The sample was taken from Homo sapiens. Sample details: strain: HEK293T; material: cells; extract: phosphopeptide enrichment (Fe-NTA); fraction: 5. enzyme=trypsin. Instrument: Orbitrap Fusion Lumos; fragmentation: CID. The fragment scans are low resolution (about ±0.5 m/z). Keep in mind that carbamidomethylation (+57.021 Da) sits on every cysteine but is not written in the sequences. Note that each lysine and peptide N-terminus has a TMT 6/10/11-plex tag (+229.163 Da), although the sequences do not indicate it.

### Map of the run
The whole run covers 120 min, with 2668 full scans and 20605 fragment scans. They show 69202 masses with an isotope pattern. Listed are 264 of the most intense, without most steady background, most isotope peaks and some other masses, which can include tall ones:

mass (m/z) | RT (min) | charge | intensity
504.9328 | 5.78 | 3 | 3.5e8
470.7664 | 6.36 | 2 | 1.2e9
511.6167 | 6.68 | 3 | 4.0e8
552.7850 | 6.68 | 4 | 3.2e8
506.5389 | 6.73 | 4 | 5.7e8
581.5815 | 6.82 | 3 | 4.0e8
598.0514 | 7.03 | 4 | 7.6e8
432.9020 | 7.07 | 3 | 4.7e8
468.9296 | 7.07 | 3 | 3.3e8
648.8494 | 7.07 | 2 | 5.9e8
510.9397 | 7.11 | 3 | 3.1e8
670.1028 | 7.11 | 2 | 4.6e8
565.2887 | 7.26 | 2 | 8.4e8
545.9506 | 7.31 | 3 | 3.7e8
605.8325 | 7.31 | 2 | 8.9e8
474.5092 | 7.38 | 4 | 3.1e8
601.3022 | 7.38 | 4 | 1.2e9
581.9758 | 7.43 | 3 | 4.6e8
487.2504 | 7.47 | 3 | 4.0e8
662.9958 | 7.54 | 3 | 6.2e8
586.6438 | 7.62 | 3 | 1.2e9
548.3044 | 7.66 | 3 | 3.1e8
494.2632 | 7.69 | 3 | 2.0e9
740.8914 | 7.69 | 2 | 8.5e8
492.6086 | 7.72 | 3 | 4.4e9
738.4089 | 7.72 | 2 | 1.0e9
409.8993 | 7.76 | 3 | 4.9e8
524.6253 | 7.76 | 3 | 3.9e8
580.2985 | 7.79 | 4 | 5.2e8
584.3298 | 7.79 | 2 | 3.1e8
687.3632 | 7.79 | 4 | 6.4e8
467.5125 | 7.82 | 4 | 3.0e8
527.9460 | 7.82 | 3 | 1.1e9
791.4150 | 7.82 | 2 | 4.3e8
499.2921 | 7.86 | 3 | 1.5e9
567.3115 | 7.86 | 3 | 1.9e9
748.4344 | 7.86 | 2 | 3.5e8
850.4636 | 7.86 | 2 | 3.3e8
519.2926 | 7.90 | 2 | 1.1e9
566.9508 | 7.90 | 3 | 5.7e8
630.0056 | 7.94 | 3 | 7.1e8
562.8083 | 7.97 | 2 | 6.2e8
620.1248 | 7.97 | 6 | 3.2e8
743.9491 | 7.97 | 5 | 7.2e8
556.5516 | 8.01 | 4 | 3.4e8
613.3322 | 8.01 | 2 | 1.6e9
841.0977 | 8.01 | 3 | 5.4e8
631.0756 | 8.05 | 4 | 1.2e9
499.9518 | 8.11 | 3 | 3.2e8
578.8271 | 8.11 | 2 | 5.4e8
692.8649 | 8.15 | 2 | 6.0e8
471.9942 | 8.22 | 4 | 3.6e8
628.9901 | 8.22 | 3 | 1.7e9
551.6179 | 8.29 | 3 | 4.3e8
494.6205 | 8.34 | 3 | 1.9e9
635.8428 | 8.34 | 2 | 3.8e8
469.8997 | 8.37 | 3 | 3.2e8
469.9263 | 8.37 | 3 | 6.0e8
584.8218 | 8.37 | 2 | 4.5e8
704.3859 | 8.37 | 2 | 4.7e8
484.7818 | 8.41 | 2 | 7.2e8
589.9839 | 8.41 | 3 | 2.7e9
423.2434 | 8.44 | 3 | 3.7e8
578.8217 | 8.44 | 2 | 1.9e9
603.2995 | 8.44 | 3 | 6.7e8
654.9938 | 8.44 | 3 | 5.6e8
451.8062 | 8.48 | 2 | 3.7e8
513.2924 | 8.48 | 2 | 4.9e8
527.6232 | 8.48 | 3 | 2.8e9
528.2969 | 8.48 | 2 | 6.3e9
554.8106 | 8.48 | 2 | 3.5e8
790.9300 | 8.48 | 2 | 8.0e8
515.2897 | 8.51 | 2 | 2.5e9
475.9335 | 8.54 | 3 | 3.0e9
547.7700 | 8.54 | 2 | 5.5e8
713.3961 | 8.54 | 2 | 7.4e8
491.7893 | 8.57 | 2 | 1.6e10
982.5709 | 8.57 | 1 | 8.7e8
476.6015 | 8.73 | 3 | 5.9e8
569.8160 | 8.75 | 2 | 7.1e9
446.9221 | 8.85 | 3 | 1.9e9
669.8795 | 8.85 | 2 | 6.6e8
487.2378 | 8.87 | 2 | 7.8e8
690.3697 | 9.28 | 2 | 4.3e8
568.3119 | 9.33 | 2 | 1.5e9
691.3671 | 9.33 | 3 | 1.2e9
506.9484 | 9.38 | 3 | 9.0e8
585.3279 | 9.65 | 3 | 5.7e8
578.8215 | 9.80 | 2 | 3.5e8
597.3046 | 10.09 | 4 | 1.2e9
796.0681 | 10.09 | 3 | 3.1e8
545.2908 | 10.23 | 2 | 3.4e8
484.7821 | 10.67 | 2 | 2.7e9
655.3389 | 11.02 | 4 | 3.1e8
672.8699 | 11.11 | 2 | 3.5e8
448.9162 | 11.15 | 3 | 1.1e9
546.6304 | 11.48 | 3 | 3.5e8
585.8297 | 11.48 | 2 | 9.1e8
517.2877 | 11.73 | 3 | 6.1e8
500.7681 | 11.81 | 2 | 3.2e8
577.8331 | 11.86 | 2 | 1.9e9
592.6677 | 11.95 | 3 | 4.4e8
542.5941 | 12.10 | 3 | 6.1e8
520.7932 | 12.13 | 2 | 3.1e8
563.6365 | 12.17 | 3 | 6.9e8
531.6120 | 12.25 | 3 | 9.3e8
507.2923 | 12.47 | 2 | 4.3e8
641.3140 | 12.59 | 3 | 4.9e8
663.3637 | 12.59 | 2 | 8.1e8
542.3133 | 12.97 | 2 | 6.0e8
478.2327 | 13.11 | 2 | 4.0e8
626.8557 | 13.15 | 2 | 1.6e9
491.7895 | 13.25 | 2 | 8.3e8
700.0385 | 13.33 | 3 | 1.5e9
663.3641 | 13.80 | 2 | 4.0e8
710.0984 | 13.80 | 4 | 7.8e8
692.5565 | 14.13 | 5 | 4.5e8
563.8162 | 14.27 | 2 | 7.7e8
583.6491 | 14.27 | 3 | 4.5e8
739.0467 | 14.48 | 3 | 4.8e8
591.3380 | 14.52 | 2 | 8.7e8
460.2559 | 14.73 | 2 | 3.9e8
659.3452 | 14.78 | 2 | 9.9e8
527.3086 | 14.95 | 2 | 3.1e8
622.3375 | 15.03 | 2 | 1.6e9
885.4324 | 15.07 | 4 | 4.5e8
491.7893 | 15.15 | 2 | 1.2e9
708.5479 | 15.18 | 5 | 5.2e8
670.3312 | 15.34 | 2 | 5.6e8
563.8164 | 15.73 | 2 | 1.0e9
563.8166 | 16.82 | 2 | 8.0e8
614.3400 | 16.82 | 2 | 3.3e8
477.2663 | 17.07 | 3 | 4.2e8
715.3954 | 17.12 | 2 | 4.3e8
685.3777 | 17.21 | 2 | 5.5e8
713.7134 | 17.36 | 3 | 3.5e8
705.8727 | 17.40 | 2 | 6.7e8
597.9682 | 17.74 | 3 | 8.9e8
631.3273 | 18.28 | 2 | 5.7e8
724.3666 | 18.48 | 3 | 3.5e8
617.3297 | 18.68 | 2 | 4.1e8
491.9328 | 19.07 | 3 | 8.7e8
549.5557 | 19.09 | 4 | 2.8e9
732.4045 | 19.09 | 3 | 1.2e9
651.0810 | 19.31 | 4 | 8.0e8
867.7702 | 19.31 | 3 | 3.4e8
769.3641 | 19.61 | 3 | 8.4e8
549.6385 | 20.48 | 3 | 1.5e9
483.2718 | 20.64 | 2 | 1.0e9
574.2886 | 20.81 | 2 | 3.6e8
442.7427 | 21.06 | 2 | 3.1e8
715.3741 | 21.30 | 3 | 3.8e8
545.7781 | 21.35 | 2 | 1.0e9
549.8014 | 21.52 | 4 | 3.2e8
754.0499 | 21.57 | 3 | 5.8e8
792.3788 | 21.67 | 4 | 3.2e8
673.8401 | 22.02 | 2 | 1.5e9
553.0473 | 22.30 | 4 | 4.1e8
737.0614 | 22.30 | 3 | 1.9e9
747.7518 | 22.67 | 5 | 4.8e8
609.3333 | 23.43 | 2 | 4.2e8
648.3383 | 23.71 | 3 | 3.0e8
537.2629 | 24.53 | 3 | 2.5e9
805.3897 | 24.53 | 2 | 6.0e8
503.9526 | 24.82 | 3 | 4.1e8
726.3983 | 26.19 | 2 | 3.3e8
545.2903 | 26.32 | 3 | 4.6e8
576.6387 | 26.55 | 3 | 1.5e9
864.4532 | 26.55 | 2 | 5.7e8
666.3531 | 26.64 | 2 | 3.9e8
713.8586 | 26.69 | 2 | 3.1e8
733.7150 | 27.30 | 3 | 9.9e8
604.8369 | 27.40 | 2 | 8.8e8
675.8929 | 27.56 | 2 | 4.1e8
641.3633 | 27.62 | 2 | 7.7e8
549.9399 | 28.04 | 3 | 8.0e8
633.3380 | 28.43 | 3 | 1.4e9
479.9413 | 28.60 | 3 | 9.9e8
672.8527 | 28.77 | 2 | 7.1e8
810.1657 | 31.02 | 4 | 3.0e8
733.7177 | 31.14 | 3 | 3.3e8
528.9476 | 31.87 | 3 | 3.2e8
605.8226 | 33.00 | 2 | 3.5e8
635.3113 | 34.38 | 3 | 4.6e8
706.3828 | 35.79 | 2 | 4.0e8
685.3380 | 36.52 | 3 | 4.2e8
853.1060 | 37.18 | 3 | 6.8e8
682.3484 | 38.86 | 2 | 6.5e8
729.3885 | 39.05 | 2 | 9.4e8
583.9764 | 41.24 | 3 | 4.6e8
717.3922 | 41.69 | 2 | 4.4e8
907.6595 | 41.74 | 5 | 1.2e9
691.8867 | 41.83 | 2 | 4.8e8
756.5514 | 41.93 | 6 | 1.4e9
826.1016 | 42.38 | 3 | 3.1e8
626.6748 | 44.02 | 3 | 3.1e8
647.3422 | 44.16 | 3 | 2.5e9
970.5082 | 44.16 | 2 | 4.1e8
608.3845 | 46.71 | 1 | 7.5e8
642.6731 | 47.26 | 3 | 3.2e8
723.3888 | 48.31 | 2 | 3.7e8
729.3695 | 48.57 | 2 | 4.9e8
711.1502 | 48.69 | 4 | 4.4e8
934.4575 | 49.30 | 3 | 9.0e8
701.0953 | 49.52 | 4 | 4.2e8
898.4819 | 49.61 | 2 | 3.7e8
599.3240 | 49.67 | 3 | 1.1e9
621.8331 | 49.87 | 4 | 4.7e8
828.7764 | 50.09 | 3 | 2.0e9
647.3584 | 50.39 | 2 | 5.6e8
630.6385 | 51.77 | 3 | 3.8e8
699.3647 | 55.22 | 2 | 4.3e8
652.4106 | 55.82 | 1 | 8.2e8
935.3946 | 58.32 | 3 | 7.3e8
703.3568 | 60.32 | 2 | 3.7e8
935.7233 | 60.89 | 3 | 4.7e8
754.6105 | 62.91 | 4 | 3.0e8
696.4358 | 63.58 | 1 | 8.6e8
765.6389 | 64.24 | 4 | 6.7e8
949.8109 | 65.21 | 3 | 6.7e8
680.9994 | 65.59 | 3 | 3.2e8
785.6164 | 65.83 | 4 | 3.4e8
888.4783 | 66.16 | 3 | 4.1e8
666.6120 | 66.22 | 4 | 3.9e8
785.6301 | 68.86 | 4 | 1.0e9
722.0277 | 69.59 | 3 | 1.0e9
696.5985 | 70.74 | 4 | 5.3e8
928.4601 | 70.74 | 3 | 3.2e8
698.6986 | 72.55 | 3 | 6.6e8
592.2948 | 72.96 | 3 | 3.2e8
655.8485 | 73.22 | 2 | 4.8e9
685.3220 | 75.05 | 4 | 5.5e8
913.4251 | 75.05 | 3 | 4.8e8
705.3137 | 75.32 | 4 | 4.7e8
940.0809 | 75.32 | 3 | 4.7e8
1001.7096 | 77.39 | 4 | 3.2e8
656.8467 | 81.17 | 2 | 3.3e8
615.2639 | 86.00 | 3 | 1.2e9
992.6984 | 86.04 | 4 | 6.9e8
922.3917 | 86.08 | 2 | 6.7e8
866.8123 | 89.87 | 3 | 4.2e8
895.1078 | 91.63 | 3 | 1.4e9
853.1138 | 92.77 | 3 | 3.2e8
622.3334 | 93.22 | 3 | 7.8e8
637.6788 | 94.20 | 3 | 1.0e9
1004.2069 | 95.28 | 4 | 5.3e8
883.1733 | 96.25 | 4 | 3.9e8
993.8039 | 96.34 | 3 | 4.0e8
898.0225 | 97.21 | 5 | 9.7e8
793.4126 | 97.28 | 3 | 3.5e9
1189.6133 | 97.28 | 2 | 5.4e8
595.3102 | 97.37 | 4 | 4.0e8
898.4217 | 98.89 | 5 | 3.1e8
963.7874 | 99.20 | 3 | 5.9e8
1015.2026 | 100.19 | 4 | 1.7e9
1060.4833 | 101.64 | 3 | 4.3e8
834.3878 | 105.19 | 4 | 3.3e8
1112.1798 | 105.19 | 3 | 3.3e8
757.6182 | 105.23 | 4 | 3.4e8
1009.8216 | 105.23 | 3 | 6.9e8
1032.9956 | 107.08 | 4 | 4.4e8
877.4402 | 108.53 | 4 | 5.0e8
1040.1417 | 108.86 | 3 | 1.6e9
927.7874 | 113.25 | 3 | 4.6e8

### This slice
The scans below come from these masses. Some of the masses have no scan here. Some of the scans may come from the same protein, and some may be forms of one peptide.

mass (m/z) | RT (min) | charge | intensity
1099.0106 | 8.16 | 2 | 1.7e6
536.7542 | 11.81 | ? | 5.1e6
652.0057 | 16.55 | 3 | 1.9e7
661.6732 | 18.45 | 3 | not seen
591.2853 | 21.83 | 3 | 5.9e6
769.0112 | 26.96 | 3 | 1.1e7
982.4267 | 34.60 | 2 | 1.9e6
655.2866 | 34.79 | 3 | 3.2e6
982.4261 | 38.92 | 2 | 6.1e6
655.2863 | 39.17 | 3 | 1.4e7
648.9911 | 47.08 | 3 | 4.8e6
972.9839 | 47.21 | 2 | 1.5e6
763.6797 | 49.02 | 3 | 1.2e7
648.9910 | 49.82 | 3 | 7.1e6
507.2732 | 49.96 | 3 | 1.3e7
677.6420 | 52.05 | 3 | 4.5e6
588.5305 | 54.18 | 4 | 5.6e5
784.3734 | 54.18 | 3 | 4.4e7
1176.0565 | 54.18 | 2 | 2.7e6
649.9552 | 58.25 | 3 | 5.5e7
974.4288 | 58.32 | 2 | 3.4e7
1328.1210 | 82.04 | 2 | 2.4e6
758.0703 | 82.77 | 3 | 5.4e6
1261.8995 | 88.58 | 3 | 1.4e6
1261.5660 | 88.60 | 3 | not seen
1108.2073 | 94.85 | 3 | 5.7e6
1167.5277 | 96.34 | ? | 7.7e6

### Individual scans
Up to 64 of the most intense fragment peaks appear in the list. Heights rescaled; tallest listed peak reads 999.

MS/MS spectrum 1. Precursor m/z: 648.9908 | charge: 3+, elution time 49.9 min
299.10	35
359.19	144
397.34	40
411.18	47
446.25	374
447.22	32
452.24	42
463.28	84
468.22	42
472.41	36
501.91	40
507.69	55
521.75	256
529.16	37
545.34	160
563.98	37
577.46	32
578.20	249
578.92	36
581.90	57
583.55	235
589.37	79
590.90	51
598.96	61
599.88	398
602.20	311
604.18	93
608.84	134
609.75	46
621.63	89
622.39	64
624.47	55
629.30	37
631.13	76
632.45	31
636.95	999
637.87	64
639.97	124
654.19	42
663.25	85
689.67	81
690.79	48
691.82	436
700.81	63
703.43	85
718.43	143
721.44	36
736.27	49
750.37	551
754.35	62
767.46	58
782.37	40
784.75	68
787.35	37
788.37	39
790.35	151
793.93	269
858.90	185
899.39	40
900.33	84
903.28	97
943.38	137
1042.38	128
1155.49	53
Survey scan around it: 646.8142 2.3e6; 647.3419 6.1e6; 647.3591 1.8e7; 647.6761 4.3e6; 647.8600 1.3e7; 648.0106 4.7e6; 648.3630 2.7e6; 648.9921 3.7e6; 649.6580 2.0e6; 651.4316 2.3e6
Putative peptide: AQS[Phospho]PSYVISTGVSPSR - 0.75; alternatively AQSPS[Phospho]YVISTGVSPSR - 0.15; alternatively AQSPSY[Phospho]VISTGVSPSR - 0.05
Same sequence; the site is what is uncertain.
From: Plakophilin-4 (PKP4, Q99569)
Peak annotations under the best match:
359.19 y3
411.18 b2-H2O
446.25 y4
447.22 y4 isotope
452.24 y9 2+
501.91 y10 2+
521.75 b7 2+
545.34 y5
578.20 b3-H2O or b8 2+
583.55 y11 2+
602.20 y6
621.63 b9 2+
663.25 b10-H2O 2+
691.82 b11-H2O 2+
700.81 b11 2+
703.43 y7
750.37 b12 2+
790.35 y8
903.28 y9
943.38 b6
1042.38 b7
1155.49 b8

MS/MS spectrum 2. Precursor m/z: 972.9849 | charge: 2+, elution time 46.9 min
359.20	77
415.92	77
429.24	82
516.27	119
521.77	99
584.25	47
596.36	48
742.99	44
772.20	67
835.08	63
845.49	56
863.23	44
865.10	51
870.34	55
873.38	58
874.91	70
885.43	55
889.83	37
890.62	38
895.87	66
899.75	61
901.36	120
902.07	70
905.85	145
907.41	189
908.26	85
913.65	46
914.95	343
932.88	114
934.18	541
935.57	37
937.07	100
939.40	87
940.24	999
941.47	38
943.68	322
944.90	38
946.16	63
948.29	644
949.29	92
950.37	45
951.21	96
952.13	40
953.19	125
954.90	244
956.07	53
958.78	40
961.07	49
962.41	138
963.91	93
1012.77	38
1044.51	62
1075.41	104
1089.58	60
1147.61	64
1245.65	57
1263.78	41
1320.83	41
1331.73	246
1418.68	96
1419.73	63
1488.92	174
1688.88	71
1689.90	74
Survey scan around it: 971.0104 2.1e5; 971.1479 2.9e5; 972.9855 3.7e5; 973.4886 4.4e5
Putative peptide: AQSPSYVISTGVS[Phospho]PSR - 0.98
From: Plakophilin-4 (PKP4, Q99569)
Peak annotations:
359.20 y3
429.24 b2
516.27 b3
584.25 y6-H3PO4
596.36 b4-NH3
772.20 y8-H3PO4
845.49 b6-H2O
863.23 b6
870.34 y8
885.43 y9-H3PO4
962.41 b7
963.91 precursor-H2O 2+
1075.41 b8
1147.61 y11-H3PO4
1263.78 b10
1320.83 b11
1331.73 y13-H3PO4
1418.68 y14-H3PO4
1488.92 b13-H3PO4

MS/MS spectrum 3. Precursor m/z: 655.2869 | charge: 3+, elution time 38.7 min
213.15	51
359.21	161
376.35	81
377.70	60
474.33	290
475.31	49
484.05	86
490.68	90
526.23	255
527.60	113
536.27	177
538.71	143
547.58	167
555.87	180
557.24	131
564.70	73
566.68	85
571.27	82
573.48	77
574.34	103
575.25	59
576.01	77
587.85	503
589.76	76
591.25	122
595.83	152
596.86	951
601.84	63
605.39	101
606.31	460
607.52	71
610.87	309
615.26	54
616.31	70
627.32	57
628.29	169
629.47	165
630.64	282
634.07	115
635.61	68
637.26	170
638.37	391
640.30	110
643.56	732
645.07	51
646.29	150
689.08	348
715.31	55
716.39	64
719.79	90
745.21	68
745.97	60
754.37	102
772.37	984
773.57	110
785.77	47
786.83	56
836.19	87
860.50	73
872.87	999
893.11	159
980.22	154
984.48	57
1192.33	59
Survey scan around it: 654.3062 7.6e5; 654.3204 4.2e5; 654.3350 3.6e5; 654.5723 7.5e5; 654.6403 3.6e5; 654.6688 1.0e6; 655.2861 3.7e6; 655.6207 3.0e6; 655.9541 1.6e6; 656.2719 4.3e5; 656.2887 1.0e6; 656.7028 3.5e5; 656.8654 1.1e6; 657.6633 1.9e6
Putative peptide: LMPSNPDSGM[Oxidation]YS[Phospho]PSR - 0.90; alternatively LMPSNPDSGM[Oxidation]YSPS[Phospho]R - 0.05
Same sequence; the site is what is uncertain.
From: AT-rich interactive domain-containing protein 1A (ARID1A, O14497)
Peak annotations under the best match:
359.21 y3
474.33 b2
475.31 b2 isotope
490.68 y8 2+
526.23 y4
536.27 b8 2+
555.87 b9-H2O 2+
564.70 b9 2+
571.27 b3
587.85 y10-H2O 2+
591.25 y5-H3PO4
596.86 y10 2+
638.37 b10 2+
640.30 b4-H2O
689.08 y5
719.79 b11 2+
754.37 b5-H2O or b12-H3PO4 2+
772.37 b5
836.19 y6
893.11 y7
980.22 y8
984.48 b7
1192.33 y10

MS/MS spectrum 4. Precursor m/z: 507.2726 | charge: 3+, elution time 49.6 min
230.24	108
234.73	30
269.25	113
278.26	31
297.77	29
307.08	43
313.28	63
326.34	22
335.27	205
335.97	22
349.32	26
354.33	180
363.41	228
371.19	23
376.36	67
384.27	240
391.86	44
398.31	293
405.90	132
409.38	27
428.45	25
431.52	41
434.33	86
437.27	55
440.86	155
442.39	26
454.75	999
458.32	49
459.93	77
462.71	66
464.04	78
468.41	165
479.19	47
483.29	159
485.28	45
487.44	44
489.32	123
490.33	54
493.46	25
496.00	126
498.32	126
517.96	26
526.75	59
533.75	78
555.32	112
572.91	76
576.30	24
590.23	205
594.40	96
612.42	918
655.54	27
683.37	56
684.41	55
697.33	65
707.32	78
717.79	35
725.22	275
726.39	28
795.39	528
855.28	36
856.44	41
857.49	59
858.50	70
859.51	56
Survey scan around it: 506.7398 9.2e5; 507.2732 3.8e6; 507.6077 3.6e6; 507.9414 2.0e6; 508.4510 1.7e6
Putative peptide: STS[Phospho]PIIGSPPVR - 0.65; alternatively S[Phospho]TSPIIGSPPVR - 0.20; alternatively ST[Phospho]SPIIGSPPVR - 0.10
Same sequence; the site is what is uncertain.
From: Protein PAT1 homolog 1 (PATL1, Q86TB9)
Peak annotations under the best match:
354.33 y7-H2O 2+ or y3-NH3
363.41 y7 2+
371.19 y3
398.31 b5 2+
405.90 b6-H3PO4 2+
434.33 b7-H3PO4 2+
454.75 b6 2+
468.41 y4 or y9 2+
483.29 b7 2+
555.32 y5
612.42 y6
697.33 b5-H3PO4
725.22 y7
726.39 y7 isotope
795.39 b5

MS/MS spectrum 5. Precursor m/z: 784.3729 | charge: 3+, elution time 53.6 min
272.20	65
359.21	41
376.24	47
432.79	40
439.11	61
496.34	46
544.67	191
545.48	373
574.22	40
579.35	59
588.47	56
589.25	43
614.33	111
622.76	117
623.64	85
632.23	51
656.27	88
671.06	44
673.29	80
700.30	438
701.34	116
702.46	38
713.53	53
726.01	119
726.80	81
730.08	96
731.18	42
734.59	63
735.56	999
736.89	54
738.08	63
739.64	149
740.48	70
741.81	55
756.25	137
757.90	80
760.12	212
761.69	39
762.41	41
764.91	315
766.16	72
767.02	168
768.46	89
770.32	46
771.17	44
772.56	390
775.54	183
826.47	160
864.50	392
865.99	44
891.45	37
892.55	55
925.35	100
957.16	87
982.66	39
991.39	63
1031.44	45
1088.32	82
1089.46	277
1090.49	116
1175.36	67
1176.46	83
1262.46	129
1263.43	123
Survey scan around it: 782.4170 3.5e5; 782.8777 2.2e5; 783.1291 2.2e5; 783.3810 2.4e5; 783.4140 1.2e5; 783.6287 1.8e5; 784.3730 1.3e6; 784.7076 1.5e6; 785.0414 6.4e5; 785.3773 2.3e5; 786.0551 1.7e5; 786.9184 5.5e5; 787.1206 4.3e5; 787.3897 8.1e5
Putative peptide: NPQMPQYSSPQPGSALS[Phospho]PR - 0.90; alternatively NPQMPQYSSPQPGS[Phospho]ALSPR - 0.10
Same sequence; the site is what is uncertain.
From: AT-rich interactive domain-containing protein 1A (ARID1A, O14497)
Peak annotations under the best match:
272.20 y2
432.79 y8 2+
439.11 y3
496.34 y10-H3PO4 2+
545.48 y10 2+
622.76 b9-H2O 2+
700.30 b4
701.34 b4 isotope
735.56 b11-H2O 2+
826.47 y15 2+
864.50 b14 2+ or y8
891.45 b15-H2O 2+
925.35 b6
957.16 b16 2+
1031.44 b17-H2O 2+
1088.32 b7
1089.46 y10
1090.49 y10 isotope
1175.36 b8
1176.46 y11
1262.46 b9

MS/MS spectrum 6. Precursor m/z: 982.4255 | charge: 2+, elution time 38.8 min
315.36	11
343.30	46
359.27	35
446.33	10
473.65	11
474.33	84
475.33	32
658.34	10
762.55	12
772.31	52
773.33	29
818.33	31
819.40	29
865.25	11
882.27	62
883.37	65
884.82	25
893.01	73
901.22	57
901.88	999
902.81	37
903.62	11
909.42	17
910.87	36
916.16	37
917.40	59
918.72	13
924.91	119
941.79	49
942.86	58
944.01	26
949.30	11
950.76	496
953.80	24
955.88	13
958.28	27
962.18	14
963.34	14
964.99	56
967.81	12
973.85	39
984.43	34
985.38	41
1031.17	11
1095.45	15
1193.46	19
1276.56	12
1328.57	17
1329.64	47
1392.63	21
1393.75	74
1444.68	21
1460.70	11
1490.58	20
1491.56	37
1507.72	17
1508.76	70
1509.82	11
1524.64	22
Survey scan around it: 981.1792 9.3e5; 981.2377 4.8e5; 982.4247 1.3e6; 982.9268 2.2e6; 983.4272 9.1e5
Same neutral mass as scan 3, in a different charge state and at about the same time. Recurring here: that scan's b2, b5, b7 and y3.
Putative peptide: LMPSNPDSGM[Oxidation]YS[Phospho]PSR - 0.65; alternatively LMPSNPDS[Phospho]GM[Oxidation]YSPSR - 0.25
Same sequence; the site is what is uncertain.
From: AT-rich interactive domain-containing protein 1A (ARID1A, O14497)
Peak annotations under the best match:
343.30 b1
359.27 y3
474.33 b2
475.33 b2 isotope
772.31 b5
773.33 b5 isotope
818.33 y6-H2O
882.27 y8-H3PO4
984.43 b7
1392.63 y13-H3PO4
1490.58 y13
1507.72 b12-H3PO4

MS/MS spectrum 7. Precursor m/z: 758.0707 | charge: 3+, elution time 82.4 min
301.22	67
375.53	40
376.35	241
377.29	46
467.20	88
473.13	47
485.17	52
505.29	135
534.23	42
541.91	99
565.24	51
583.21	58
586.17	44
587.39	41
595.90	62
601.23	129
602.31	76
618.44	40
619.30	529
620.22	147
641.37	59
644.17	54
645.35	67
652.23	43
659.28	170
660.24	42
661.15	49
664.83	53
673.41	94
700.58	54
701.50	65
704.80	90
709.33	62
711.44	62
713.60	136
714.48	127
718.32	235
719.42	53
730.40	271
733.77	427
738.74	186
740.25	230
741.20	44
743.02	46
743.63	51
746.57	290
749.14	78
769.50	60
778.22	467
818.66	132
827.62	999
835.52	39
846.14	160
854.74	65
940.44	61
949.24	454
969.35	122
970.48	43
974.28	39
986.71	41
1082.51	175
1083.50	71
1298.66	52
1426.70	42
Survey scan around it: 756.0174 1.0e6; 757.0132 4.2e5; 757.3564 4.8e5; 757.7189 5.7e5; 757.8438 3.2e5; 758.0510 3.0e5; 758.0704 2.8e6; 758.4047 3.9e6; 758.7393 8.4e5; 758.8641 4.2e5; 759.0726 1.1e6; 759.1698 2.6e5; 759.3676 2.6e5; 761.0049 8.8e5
Putative peptide: APS[Phospho]PPPLLTDQQVNEK - 0.99
From: Disks large homolog 5 (DLG5, Q8TDM6)
Peak annotations:
301.22 b1
376.35 y1
377.29 y1 isotope
467.20 b3-H3PO4
505.29 y2
541.91 b8 2+
565.24 b3
583.21 b9-H2O 2+
595.90 y8 2+
601.23 y3-H2O or b10-H3PO4 2+
619.30 y3
620.22 y3 isotope
652.23 y9 2+
664.83 b11-H3PO4 2+
704.80 b11-H2O 2+
713.60 b11 2+
718.32 y4
719.42 y4 isotope
778.22 b12 2+ or b13-H3PO4 2+
818.66 b13-H2O 2+
827.62 b13 2+
835.52 b14-H3PO4 2+
949.24 b15 2+
969.35 b7
970.48 b7 isotope
1082.51 b8
1083.50 b8 isotope
1298.66 b10
1426.70 b11

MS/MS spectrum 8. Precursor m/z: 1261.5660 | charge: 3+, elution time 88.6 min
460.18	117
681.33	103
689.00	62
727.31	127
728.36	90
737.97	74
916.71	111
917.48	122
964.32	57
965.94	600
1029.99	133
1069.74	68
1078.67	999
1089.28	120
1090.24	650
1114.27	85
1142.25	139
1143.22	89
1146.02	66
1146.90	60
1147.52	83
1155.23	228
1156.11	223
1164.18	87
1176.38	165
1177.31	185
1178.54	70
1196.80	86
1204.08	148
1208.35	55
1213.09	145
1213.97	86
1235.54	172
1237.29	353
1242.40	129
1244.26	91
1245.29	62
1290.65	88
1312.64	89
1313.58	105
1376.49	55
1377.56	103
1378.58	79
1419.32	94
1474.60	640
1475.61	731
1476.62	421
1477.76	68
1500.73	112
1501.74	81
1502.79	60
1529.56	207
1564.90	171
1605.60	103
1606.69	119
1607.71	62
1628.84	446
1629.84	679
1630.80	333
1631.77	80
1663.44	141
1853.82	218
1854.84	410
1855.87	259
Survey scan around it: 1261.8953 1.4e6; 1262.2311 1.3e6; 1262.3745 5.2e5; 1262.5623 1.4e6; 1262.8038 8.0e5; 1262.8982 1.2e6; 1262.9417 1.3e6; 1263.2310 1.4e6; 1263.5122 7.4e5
Putative peptide: TEPGIGPEGNMSTGAPQPNLMPSNPDSGMYS[Phospho]PSR - 0.65; alternatively TEPGIGPEGNMSTGAPQPNLMPSNPDSGMYSPS[Phospho]R - 0.10; alternatively TEPGIGPEGNMSTGAPQPNLMPSNPDS[Phospho]GMYSPSR - 0.10
Same sequence; the site is what is uncertain.
From: AT-rich interactive domain-containing protein 1A (ARID1A, O14497)
Peak annotations under the best match:
460.18 b2
689.00 y13-H3PO4 2+
727.31 b5
737.97 y13 2+
916.71 y17-H3PO4 2+ or y16 2+
964.32 y8
1142.25 y21 2+
1146.02 b21-H2O 2+
1155.23 b21 2+
1176.38 y10
1204.08 b22 2+
1290.65 y11
1312.64 b11
1376.49 y13-H3PO4
1377.56 y12
1378.58 y12 isotope
1474.60 y13
1475.61 y13 isotope
1500.73 b13
1501.74 b13 isotope
1564.90 y31-H3PO4 2+
1605.60 y14
1606.69 y14 isotope
1628.84 b15
1853.82 b17

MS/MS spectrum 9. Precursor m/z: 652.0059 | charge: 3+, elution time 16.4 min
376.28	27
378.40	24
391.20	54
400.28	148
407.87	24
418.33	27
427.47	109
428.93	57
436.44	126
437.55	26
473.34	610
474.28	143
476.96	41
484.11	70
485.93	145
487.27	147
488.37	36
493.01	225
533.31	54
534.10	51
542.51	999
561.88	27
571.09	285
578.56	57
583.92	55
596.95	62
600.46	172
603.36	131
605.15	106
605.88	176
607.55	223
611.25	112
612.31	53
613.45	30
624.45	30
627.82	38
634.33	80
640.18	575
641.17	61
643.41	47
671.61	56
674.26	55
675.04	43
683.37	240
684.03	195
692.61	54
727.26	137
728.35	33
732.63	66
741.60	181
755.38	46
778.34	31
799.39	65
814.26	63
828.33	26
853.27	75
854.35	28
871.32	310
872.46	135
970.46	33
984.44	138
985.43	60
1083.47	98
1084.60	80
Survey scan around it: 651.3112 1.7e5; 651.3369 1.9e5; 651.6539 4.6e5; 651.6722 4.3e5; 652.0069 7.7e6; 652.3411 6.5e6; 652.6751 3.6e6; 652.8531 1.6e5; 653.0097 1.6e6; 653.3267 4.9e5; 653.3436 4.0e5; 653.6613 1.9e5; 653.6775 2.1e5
Putative peptide: VASPSQGQVGSSS[Phospho]PK - 0.80; alternatively VASPSQGQVGSS[Phospho]SPK - 0.10; alternatively VASPSQGQVGS[Phospho]SSPK - 0.05
Same sequence; the site is what is uncertain.
From: Plakophilin-4 (PKP4, Q99569)
Peak annotations under the best match:
376.28 y1
400.28 b2
473.34 y2
474.28 y2 isotope
485.93 y7 2+
487.27 b3
488.37 b3 isotope
493.01 b8 2+
542.51 b9 2+
571.09 b10 2+
605.15 b11-H2O 2+
640.18 y3
641.17 y3 isotope
727.26 y4
728.35 y4 isotope
741.60 b13 2+
799.39 b6
814.26 y5
853.27 y6-H2O
871.32 y6
970.46 y7
984.44 b8
985.43 b8 isotope
1083.47 b9
1084.60 b9 isotope

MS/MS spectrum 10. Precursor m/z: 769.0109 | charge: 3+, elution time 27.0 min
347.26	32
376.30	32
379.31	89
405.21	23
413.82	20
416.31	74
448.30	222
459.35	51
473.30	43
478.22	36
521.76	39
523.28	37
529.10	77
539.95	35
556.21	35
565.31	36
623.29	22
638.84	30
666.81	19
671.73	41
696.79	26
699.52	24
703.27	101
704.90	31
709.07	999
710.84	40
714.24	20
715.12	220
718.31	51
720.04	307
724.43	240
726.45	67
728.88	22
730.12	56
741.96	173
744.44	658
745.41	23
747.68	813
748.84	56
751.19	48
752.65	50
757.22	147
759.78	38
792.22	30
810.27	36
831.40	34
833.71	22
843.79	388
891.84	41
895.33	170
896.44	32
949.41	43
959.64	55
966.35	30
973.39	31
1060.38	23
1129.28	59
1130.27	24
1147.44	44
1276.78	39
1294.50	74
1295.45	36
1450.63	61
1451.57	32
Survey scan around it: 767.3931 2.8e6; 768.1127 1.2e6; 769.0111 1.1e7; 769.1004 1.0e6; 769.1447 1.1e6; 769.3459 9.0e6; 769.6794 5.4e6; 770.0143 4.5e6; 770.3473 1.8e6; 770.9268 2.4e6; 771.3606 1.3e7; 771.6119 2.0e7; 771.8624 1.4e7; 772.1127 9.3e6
Putative peptide: ENYSSYSSFSS[Phospho]PHM[Oxidation]K - 0.80
From: DBIRD complex subunit ZNF326 (ZNF326, Q5BKZ1), if the peptide is right
Peak annotations:
376.30 y1
379.31 y4 2+
413.82 y5-H3PO4 2+
473.30 b2
523.28 y2
623.29 y8 2+
699.52 y10-H3PO4 2+
757.22 y4
810.27 b5
891.84 b13 2+
973.39 b6
1060.38 b7
1294.50 b9
1295.45 b9 isotope
1450.63 b11-H3PO4
1451.57 b11-H3PO4 isotope

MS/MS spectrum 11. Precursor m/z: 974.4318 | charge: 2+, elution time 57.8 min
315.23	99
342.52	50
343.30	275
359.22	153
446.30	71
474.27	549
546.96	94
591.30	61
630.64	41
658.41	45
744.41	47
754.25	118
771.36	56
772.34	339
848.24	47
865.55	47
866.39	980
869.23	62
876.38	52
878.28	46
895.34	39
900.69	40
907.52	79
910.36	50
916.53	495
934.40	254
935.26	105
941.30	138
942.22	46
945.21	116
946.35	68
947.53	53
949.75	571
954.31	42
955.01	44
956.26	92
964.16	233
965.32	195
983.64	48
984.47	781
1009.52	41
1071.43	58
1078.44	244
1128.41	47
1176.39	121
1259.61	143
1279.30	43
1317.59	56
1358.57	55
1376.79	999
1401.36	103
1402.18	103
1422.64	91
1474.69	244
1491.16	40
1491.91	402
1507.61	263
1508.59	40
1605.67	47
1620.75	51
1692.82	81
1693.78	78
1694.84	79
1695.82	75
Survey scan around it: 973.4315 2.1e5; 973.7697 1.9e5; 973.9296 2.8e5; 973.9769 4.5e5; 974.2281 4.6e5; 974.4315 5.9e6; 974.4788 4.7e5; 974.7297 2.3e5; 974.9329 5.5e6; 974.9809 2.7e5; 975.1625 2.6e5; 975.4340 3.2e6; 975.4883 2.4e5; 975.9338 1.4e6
Against scan 3, this peptide measures about 15.99 Da lighter. The peaks in common include that scan's b2, b5, b7 and y3. Moved by the same mass: that scan's y8 to 964.16, y10 to 1176.39.
Putative peptide: LMPSNPDSGMYS[Phospho]PSR - 0.99
From: AT-rich interactive domain-containing protein 1A (ARID1A, O14497)
Peak annotations:
315.23 a1
343.30 b1
359.22 y3
446.30 a2
474.27 b2
591.30 y5-H3PO4
658.41 b4
744.41 a5
754.25 y14-H3PO4 2+ or b5-H2O
772.34 b5
866.39 y8-H3PO4
964.16 y8
984.47 b7
1071.43 b8
1078.44 y10-H3PO4
1128.41 b9
1176.39 y10
1259.61 b10
1422.64 b11
1474.69 y13
1507.61 y14-H3PO4
1508.59 y14-H3PO4 isotope
1605.67 y14

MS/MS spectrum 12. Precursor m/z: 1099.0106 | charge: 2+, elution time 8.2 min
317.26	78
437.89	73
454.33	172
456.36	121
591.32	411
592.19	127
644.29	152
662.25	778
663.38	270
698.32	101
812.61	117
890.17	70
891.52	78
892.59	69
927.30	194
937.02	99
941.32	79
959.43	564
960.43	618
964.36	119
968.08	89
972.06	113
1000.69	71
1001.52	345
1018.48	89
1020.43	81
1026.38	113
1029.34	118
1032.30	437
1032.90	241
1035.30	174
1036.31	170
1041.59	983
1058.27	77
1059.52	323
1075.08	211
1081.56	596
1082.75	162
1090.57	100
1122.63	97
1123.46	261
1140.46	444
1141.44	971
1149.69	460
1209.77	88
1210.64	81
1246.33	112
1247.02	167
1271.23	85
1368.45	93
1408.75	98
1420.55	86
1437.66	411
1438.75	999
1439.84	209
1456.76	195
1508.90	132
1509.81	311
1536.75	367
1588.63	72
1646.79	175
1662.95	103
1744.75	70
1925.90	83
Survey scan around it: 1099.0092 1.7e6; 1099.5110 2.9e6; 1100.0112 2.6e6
Putative peptide: SHHAPMS[Phospho]PGSSGGGGQPLAR - 0.95
From: AT-rich interactive domain-containing protein 1A (ARID1A, O14497)
Peak annotations:
317.26 b1
454.33 b2
456.36 y4
591.32 b3
592.19 b3 isotope
644.29 b4-H2O
662.25 b4
663.38 b4 isotope
698.32 y7
812.61 y9
890.17 b6
941.32 y19 2+
959.43 b7-H3PO4
1026.38 y12-NH3
1029.34 a7
1122.63 y13-H2O
1123.46 y13-NH3
1140.46 y13
1420.55 y15-H2O
1437.66 y16-H3PO4
1438.75 y15
1439.84 y15 isotope
1588.63 y17-H2O

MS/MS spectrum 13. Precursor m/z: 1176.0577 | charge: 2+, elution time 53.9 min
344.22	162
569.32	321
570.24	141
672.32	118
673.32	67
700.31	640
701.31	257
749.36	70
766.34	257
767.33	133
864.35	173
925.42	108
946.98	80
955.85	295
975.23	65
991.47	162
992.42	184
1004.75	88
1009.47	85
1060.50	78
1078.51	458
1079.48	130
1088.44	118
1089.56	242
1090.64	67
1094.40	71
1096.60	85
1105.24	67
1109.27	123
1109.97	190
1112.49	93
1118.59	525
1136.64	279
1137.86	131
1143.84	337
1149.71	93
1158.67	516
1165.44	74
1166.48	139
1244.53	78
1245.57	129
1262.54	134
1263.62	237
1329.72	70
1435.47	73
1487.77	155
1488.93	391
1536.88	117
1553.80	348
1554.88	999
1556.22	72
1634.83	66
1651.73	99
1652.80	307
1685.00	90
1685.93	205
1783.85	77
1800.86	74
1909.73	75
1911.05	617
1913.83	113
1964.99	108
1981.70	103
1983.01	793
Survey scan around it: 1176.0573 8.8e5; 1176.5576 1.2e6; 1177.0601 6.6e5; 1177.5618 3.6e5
Same neutral mass as scan 5, in a different charge state and at about the same time. Shared peaks include scan 5's b4, b6, b7, b9 and y10.
Putative peptide: NPQMPQYSSPQPGSALS[Phospho]PR - 0.70; alternatively NPQMPQYSSPQPGS[Phospho]ALSPR - 0.30
Same sequence; the site is what is uncertain.
From: AT-rich interactive domain-containing protein 1A (ARID1A, O14497)
Peak annotations under the best match:
344.22 b1
569.32 b3
570.24 b3 isotope
672.32 a4
700.31 b4
701.31 b4 isotope
749.36 y7-H2O
766.34 y8-H3PO4
767.33 y7
864.35 y8
925.42 b6
946.98 y17-H2O 2+
955.85 y17 2+ or y18-H3PO4 2+
991.47 y10-H3PO4
992.42 y9
1004.75 y18 2+
1060.50 a7
1078.51 y11-H3PO4
1079.48 y11-H3PO4 isotope
1088.44 b7
1089.56 y10
1090.64 y10 isotope
1158.67 b8-NH3
1165.44 y12-H3PO4
1244.53 b9-H2O
1245.57 b9-NH3 or y12-H2O
1262.54 b9
1263.62 y12
1487.77 b11
1553.80 y15-H3PO4
1554.88 y14
1634.83 y15-NH3
1651.73 y15
1911.05 y17

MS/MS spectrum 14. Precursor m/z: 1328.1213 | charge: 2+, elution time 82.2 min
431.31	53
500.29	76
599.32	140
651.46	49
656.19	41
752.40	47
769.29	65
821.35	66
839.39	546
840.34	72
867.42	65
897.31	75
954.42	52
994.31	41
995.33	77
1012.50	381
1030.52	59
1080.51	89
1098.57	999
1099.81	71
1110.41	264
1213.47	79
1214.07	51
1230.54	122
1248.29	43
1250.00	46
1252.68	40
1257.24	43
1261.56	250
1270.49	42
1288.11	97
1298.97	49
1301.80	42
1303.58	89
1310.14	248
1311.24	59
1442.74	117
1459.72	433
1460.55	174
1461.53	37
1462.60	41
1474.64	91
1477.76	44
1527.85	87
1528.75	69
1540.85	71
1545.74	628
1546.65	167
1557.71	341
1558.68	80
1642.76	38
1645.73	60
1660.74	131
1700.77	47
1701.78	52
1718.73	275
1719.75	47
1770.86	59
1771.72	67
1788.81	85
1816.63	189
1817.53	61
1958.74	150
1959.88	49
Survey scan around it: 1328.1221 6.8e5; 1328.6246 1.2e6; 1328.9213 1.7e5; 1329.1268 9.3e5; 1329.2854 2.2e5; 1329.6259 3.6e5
Putative peptide: SNS[Phospho]VGIQDAFNDGSDSTFQK - 0.75; alternatively S[Phospho]NSVGIQDAFNDGSDSTFQK - 0.20
Same sequence; the site is what is uncertain.
From: AT-rich interactive domain-containing protein 1A (ARID1A, O14497)
Peak annotations under the best match:
431.31 b2
500.29 b3-H3PO4
599.32 b4-H3PO4
651.46 y3
656.19 b5-H3PO4
752.40 y4
769.29 b6-H3PO4
821.35 y5-H2O
839.39 y5
840.34 y5 isotope
867.42 b6
897.31 b7-H3PO4
954.42 y6
995.33 b7
1012.50 b8-H3PO4
1080.51 y8-H2O
1098.57 y8
1110.41 b8
1213.47 y9
1230.54 b10-H3PO4
1442.74 b11
1459.72 b12-H3PO4
1460.55 b12-H3PO4 isotope
1474.64 y11
1527.85 y12-H2O
1545.74 y12
1546.65 y12 isotope
1557.71 b12
1558.68 b12 isotope
1642.76 y13-H2O
1660.74 y13
1718.73 b15-H3PO4
1719.75 b15-H3PO4 isotope
1770.86 y14-H2O
1788.81 y14
1816.63 b15
1817.53 b15 isotope
1958.74 y16
1959.88 y16 isotope

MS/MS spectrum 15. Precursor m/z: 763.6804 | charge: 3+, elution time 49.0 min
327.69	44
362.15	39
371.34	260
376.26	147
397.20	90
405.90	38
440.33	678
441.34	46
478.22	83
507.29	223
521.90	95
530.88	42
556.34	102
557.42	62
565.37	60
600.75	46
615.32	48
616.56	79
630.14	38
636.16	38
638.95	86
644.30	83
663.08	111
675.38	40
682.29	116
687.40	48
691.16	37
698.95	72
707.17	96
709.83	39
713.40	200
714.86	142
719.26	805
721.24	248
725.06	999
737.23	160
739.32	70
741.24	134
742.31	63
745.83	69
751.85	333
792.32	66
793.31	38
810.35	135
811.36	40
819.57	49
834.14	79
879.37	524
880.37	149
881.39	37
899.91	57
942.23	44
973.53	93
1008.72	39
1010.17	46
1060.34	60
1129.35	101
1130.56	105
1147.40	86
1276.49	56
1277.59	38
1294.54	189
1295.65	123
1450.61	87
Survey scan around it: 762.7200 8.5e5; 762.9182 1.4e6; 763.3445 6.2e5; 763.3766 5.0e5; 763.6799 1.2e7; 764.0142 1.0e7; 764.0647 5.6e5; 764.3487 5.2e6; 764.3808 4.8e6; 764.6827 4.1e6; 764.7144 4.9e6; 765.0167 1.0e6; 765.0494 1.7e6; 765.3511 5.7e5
Putative peptide: ENYSSYSSFSS[Phospho]PHMK - 0.55; alternatively ENYSSYSSFS[Phospho]SPHMK - 0.40
Same sequence; the site is what is uncertain.
From: DBIRD complex subunit ZNF326 (ZNF326, Q5BKZ1)
Peak annotations under the best match:
371.34 y4 2+
376.26 y1
507.29 y2
521.90 b7-H2O 2+
530.88 b7 2+
565.37 b8-H2O 2+
615.32 y8 2+
636.16 b3
638.95 b9-H2O 2+
644.30 y3
682.29 b10-H2O 2+
792.32 b5-H2O
810.35 b5
811.36 b5 isotope
899.91 y13-H2O 2+
973.53 b6
1060.34 b7
1147.40 b8
1276.49 b9-H2O
1277.59 b9-H2O isotope
1294.54 b9
1295.65 b9 isotope
1450.61 b11-H3PO4

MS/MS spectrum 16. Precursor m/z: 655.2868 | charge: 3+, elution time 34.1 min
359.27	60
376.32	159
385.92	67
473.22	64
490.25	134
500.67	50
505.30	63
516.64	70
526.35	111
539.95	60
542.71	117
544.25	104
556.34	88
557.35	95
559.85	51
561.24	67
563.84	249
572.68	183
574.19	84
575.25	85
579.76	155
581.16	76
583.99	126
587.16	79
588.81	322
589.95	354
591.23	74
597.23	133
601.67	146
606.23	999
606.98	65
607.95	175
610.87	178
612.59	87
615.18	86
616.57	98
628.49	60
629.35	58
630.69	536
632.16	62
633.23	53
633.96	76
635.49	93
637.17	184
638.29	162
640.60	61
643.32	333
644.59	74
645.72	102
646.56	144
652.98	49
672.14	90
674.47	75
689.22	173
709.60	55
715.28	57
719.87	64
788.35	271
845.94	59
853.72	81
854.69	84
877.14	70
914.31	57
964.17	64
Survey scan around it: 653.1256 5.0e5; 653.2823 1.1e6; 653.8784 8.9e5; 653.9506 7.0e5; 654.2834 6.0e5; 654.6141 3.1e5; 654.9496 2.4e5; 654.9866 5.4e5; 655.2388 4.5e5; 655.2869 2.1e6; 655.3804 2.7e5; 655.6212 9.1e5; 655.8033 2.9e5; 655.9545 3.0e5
Same precursor as scan 3, but 5 min earlier. A modification may sit on another residue here, which would move the fragments between the two sites. Recurring here: scan 3's b11 2+, y3 and y4.
Putative peptide: LM[Oxidation]PSNPDSGMYS[Phospho]PSR - 0.80; alternatively LM[Oxidation]PSNPDSGMYSPS[Phospho]R - 0.15
Same sequence; the site is what is uncertain.
From: AT-rich interactive domain-containing protein 1A (ARID1A, O14497)
Peak annotations under the best match:
359.27 y3
490.25 b2
500.67 b7 2+
526.35 y4
544.25 b8 2+
563.84 b9-H2O 2+
572.68 b9 2+
588.81 y10 2+
591.23 y5-H3PO4
645.72 y11 2+
672.14 y5-NH3
674.47 b4
689.22 y5 or y12 2+
719.87 b11 2+
788.35 b5

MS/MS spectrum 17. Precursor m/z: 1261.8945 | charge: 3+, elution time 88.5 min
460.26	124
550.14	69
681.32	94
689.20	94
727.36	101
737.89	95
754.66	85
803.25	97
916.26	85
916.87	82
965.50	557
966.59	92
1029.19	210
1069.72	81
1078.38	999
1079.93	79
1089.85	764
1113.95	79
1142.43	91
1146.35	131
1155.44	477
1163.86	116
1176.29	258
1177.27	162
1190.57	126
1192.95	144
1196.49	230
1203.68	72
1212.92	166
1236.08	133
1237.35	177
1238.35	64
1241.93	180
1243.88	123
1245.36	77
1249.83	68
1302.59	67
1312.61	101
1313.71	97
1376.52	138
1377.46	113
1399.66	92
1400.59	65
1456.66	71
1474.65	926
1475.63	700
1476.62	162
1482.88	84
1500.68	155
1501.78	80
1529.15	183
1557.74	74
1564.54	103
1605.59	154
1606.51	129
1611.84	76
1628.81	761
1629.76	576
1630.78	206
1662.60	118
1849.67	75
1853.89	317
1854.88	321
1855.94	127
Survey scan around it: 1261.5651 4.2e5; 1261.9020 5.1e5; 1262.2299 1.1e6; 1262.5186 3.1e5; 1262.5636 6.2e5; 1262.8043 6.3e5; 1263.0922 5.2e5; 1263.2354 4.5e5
Against scan 11, the neutral mass is about 1835.81 Da heavier. Shared peaks include that scan's y10, y13 and y14.
Putative peptide: TEPGIGPEGNMSTGAPQ[Deamidated]PNLMPSNPDSGMYS[Phospho]PSR - 0.55; alternatively TEPGIGPEGNMSTGAPQPNLMPSNPDSGMYS[Phospho]PSR at M+1 - 0.15; alternatively TEPGIGPEGNMSTGAPQPN[Deamidated]LMPSNPDSGMYS[Phospho]PSR - 0.05
The extra dalton could be deamidation or an isotope peak.
From: AT-rich interactive domain-containing protein 1A (ARID1A, O14497), if the peptide is right
Peak annotations under the best match:
460.26 b2
689.20 y5
727.36 b5
737.89 y13 2+
803.25 y6-NH3 or y14 2+
916.87 y16 2+ or y17-H3PO4 2+
965.50 y17 2+
1078.38 y19 2+ or y10-H3PO4
1089.85 b20 2+
1113.95 y20 2+
1142.43 y21 2+
1155.44 b21 2+
1176.29 y10
1177.27 y10 isotope
1192.95 y22 2+
1312.61 b11
1313.71 b11 isotope
1376.52 y13-H3PO4
1399.66 b12
1400.59 b12 isotope
1456.66 y13-H2O
1474.65 y13
1475.63 y13 isotope
1482.88 b28 2+
1500.68 b13 or y28 2+
1529.15 y29 2+
1557.74 b14
1605.59 y14
1606.51 y14 isotope
1611.84 b15-NH3
1628.81 b15
1662.60 y32 2+

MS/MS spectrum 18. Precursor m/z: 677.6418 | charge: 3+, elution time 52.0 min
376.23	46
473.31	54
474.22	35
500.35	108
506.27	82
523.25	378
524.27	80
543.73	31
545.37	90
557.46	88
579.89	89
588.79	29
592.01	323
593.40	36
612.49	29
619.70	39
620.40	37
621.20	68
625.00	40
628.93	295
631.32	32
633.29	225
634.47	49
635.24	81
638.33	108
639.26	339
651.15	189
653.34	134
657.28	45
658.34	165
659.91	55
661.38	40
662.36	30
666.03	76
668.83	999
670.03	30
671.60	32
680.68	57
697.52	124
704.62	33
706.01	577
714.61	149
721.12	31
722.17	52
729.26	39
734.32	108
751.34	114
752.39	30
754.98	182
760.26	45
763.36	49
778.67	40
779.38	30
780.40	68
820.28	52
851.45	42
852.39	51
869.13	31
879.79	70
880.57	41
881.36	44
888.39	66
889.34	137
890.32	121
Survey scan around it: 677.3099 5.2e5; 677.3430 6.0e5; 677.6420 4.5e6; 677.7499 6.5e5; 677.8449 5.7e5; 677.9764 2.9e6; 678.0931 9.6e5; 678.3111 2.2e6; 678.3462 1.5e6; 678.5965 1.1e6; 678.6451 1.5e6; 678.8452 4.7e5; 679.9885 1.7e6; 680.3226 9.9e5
Putative peptide: FESSYRNS[Phospho]LDSFGGR - 0.80; alternatively FESS[Phospho]YRNSLDSFGGR - 0.15
Same sequence; the site is what is uncertain.
From: DBIRD complex subunit ZNF326 (ZNF326, Q5BKZ1)
Peak annotations under the best match:
500.35 b6 2+
506.27 b2
523.25 y5
524.27 y5 isotope
557.46 b7 2+
592.01 b8-H3PO4 2+
593.40 b3
638.33 y6
697.52 b9 2+
706.01 b10-H3PO4 2+
714.61 y13-H3PO4 2+
751.34 y7
752.39 y7 isotope
754.98 b10 2+
851.45 b13-H3PO4 2+

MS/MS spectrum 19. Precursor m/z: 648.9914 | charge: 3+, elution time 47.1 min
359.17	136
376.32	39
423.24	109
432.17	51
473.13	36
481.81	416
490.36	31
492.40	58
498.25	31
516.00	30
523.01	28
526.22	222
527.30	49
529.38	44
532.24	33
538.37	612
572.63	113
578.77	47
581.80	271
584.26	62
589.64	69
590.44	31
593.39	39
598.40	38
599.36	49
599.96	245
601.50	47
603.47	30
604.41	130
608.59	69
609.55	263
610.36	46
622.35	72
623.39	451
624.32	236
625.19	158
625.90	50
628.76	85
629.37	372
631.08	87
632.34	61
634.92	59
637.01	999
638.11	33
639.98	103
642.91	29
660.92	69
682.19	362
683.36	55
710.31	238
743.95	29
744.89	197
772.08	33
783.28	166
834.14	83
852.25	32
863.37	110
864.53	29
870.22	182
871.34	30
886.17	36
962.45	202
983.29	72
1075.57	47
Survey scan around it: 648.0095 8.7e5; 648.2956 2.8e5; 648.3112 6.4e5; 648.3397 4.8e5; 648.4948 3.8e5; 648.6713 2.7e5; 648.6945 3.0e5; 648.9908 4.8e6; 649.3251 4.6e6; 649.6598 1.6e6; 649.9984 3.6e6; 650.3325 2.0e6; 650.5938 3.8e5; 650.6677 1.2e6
The same neutral mass as scan 2, in a different charge state and at about the same time. The peaks in common include that scan's b6, b7, b8, y3 and y8.
Putative peptide: AQSPSYVISTGVS[Phospho]PSR - 0.98
From: Plakophilin-4 (PKP4, Q99569)
Peak annotations:
359.17 y3
481.81 b7 2+
498.25 b3-H2O
526.22 y4
538.37 b8 2+
581.80 b9 2+
584.26 y6-H3PO4
623.39 y11 2+
625.19 y5
632.34 b10 2+
660.92 b11 2+
682.19 y6
710.31 b12 2+
744.89 b13-H3PO4 2+
783.28 y7
852.25 y8-H2O
863.37 b6
864.53 b6 isotope
870.22 y8
871.34 y8 isotope
962.45 b7
1075.57 b8

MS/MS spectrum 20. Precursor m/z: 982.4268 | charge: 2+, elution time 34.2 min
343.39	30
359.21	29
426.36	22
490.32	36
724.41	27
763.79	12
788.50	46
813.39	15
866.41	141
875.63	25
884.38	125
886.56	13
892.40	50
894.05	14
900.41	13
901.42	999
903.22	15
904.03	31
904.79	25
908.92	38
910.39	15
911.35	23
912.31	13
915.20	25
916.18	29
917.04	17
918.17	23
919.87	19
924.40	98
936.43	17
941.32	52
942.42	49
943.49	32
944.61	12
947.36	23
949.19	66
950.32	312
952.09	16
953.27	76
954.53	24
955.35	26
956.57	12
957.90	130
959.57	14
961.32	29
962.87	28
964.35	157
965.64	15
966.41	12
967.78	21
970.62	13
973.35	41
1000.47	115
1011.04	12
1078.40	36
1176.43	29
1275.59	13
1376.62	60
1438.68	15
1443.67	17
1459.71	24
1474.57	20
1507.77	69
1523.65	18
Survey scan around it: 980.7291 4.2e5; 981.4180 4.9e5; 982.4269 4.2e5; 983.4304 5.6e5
Compared with scan 11, the neutral mass is about 15.99 Da heavier. Shared peaks include that scan's b1, y3, y8 and y10. Shifted by that mass: scan 11's b2 to 490.32, b5 to 788.50, b7 to 1000.47, b10 to 1275.59, b11 to 1438.68.
Putative peptide: LM[Oxidation]PSNPDSGMYS[Phospho]PSR - 0.80
From: AT-rich interactive domain-containing protein 1A (ARID1A, O14497), if the peptide is right
Peak annotations:
343.39 b1
359.21 y3
490.32 b2
788.50 b5
866.41 y8-H3PO4
947.36 y8-NH3
964.35 y8
973.35 precursor-H2O 2+
1000.47 b7
1078.40 y10-H3PO4
1176.43 y10
1275.59 b10
1376.62 y13-H3PO4
1438.68 b11
1507.77 b12-H3PO4
1523.65 y14-H3PO4

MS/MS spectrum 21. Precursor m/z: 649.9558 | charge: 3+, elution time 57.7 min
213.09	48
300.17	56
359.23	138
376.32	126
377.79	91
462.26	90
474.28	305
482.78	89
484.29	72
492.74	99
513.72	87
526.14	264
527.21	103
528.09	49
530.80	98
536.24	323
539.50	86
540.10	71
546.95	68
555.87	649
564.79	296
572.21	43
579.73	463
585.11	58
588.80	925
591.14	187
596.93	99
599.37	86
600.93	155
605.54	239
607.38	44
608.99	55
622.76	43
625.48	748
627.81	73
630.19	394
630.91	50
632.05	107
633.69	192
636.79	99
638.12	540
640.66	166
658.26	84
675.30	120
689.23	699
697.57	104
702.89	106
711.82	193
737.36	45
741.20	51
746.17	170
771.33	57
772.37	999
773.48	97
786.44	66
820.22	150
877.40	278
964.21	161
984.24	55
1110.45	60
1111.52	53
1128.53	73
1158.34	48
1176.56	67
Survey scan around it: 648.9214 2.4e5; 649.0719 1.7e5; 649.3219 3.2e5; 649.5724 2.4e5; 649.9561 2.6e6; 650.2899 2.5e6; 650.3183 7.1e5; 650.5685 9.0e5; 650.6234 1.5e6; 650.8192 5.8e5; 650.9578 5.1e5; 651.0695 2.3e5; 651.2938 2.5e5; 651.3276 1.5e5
The same neutral mass as scan 11, in a different charge state and at about the same time. Recurring here: that scan's b2, b4, b5, b9, y3 and y8.
Putative peptide: LMPSNPDSGMYS[Phospho]PSR - 0.98
From: AT-rich interactive domain-containing protein 1A (ARID1A, O14497)
Peak annotations:
359.23 y3
474.28 b2
482.78 y8 2+
492.74 b7 2+
526.14 y4
527.21 y4 isotope
536.24 b8 2+
555.87 b9-H2O 2+
564.79 b9 2+
579.73 y10-H2O 2+
588.80 y10 2+
596.93 y11-H3PO4 2+
630.19 b10 2+
636.79 y11-H2O 2+
658.26 b4
689.23 y5
702.89 b11-H2O 2+
711.82 b11 2+
746.17 b12-H3PO4 2+
772.37 b5
773.48 b5 isotope
786.44 b12-H2O 2+
820.22 y6
877.40 y7
964.21 y8
1110.45 b9-H2O
1128.53 b9
1158.34 y10-H2O

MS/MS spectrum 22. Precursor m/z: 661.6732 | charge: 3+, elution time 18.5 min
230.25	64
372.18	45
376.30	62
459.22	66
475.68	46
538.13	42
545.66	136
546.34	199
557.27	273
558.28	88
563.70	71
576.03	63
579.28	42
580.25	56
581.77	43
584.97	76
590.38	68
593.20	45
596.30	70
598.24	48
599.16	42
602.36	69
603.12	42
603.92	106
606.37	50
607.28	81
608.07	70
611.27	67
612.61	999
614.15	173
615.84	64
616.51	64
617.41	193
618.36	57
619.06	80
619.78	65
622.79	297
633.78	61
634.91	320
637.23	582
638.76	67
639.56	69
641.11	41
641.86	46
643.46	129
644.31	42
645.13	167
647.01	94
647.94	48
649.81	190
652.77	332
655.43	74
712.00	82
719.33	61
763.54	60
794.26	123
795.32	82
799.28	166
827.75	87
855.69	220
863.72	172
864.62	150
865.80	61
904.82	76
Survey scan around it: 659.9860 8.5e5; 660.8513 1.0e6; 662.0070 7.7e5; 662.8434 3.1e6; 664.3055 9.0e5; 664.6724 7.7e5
Putative peptide: AASPYSQRPAS[Phospho]PTAIR at M+1 - 0.75; alternatively AASPYSQRPASPT[Phospho]AIR at M+1 - 0.15
Same sequence; the site is what is uncertain.
From: Plakophilin-4 (PKP4, Q99569)
Peak annotations under the best match:
372.18 b2
459.22 b3
545.66 b8 2+
557.27 y5
558.28 y5 isotope
719.33 b5
763.54 b13-H3PO4 2+
799.28 b14-H3PO4 2+
855.69 b15-H3PO4 2+

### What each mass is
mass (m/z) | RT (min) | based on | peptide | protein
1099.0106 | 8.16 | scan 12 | SHHAPMS[Phospho]PGSSGGGGQPLAR | ARID1A
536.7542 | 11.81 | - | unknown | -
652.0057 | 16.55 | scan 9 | VASPSQGQVGSSS[Phospho]PK (site uncertain) | PKP4
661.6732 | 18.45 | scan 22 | AASPYSQRPAS[Phospho]PTAIR at M+1 (site uncertain) | PKP4
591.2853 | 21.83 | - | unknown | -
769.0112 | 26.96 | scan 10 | ENYSSYSSFSS[Phospho]PHM[Oxidation]K (uncertain) | ZNF326, if the peptide is right
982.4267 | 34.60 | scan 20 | LM[Oxidation]PSNPDSGMYS[Phospho]PSR (uncertain) | ARID1A, if the peptide is right
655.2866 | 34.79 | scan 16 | LM[Oxidation]PSNPDSGMYS[Phospho]PSR (site uncertain) | ARID1A
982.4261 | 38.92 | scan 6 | LMPSNPDSGM[Oxidation]YS[Phospho]PSR (site uncertain) | ARID1A
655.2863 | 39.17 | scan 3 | LMPSNPDSGM[Oxidation]YS[Phospho]PSR (site uncertain) | ARID1A
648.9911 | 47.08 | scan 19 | AQSPSYVISTGVS[Phospho]PSR | PKP4
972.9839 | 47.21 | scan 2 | AQSPSYVISTGVS[Phospho]PSR | PKP4
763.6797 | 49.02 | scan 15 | ENYSSYSSFSS[Phospho]PHMK (site uncertain) | ZNF326
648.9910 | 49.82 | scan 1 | AQS[Phospho]PSYVISTGVSPSR (site uncertain) | PKP4
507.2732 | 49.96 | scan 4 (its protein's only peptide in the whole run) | STS[Phospho]PIIGSPPVR (site uncertain) | PATL1 (rests on one peptide)
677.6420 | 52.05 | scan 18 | FESSYRNS[Phospho]LDSFGGR (site uncertain) | ZNF326
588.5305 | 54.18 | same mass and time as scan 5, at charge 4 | NPQMPQYSSPQPGSALS[Phospho]PR (site uncertain) | ARID1A
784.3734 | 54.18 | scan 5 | NPQMPQYSSPQPGSALS[Phospho]PR (site uncertain) | ARID1A
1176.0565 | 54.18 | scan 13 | NPQMPQYSSPQPGSALS[Phospho]PR (site uncertain) | ARID1A
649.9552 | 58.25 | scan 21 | LMPSNPDSGMYS[Phospho]PSR | ARID1A
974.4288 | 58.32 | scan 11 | LMPSNPDSGMYS[Phospho]PSR | ARID1A
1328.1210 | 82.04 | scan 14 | SNS[Phospho]VGIQDAFNDGSDSTFQK (site uncertain) | ARID1A
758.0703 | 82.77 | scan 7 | APS[Phospho]PPPLLTDQQVNEK | DLG5
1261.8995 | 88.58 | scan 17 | TEPGIGPEGNMSTGAPQ[Deamidated]PNLMPSNPDSGMYS[Phospho]PSR (uncertain) | ARID1A, if the peptide is right
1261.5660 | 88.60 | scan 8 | TEPGIGPEGNMSTGAPQPNLMPSNPDSGMYS[Phospho]PSR (site uncertain) | ARID1A
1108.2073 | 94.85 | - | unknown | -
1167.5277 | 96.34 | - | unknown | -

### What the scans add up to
- Scans 1, 2, 9, 19 and 22: 3 peptides of Plakophilin-4 (PKP4, Q99569). These scans cover residues 219-234, 271-286 and 325-339 of its 1192 residues.
- Scans 3, 5, 6, 8, 11, 12, 13, 14, 16 and 21: 5 peptides of AT-rich interactive domain-containing protein 1A (ARID1A, O14497). These scans cover residues 357-376, 756-774, 1182-1201 and 1290-1323 of its 2285 residues. Scans 17 and 20 may belong here too.
- Scans 15 and 18: 2 peptides of DBIRD complex subunit ZNF326 (ZNF326, Q5BKZ1). These scans cover residues 111-125 and 152-166 of its 582 residues. Scan 10 may belong here too.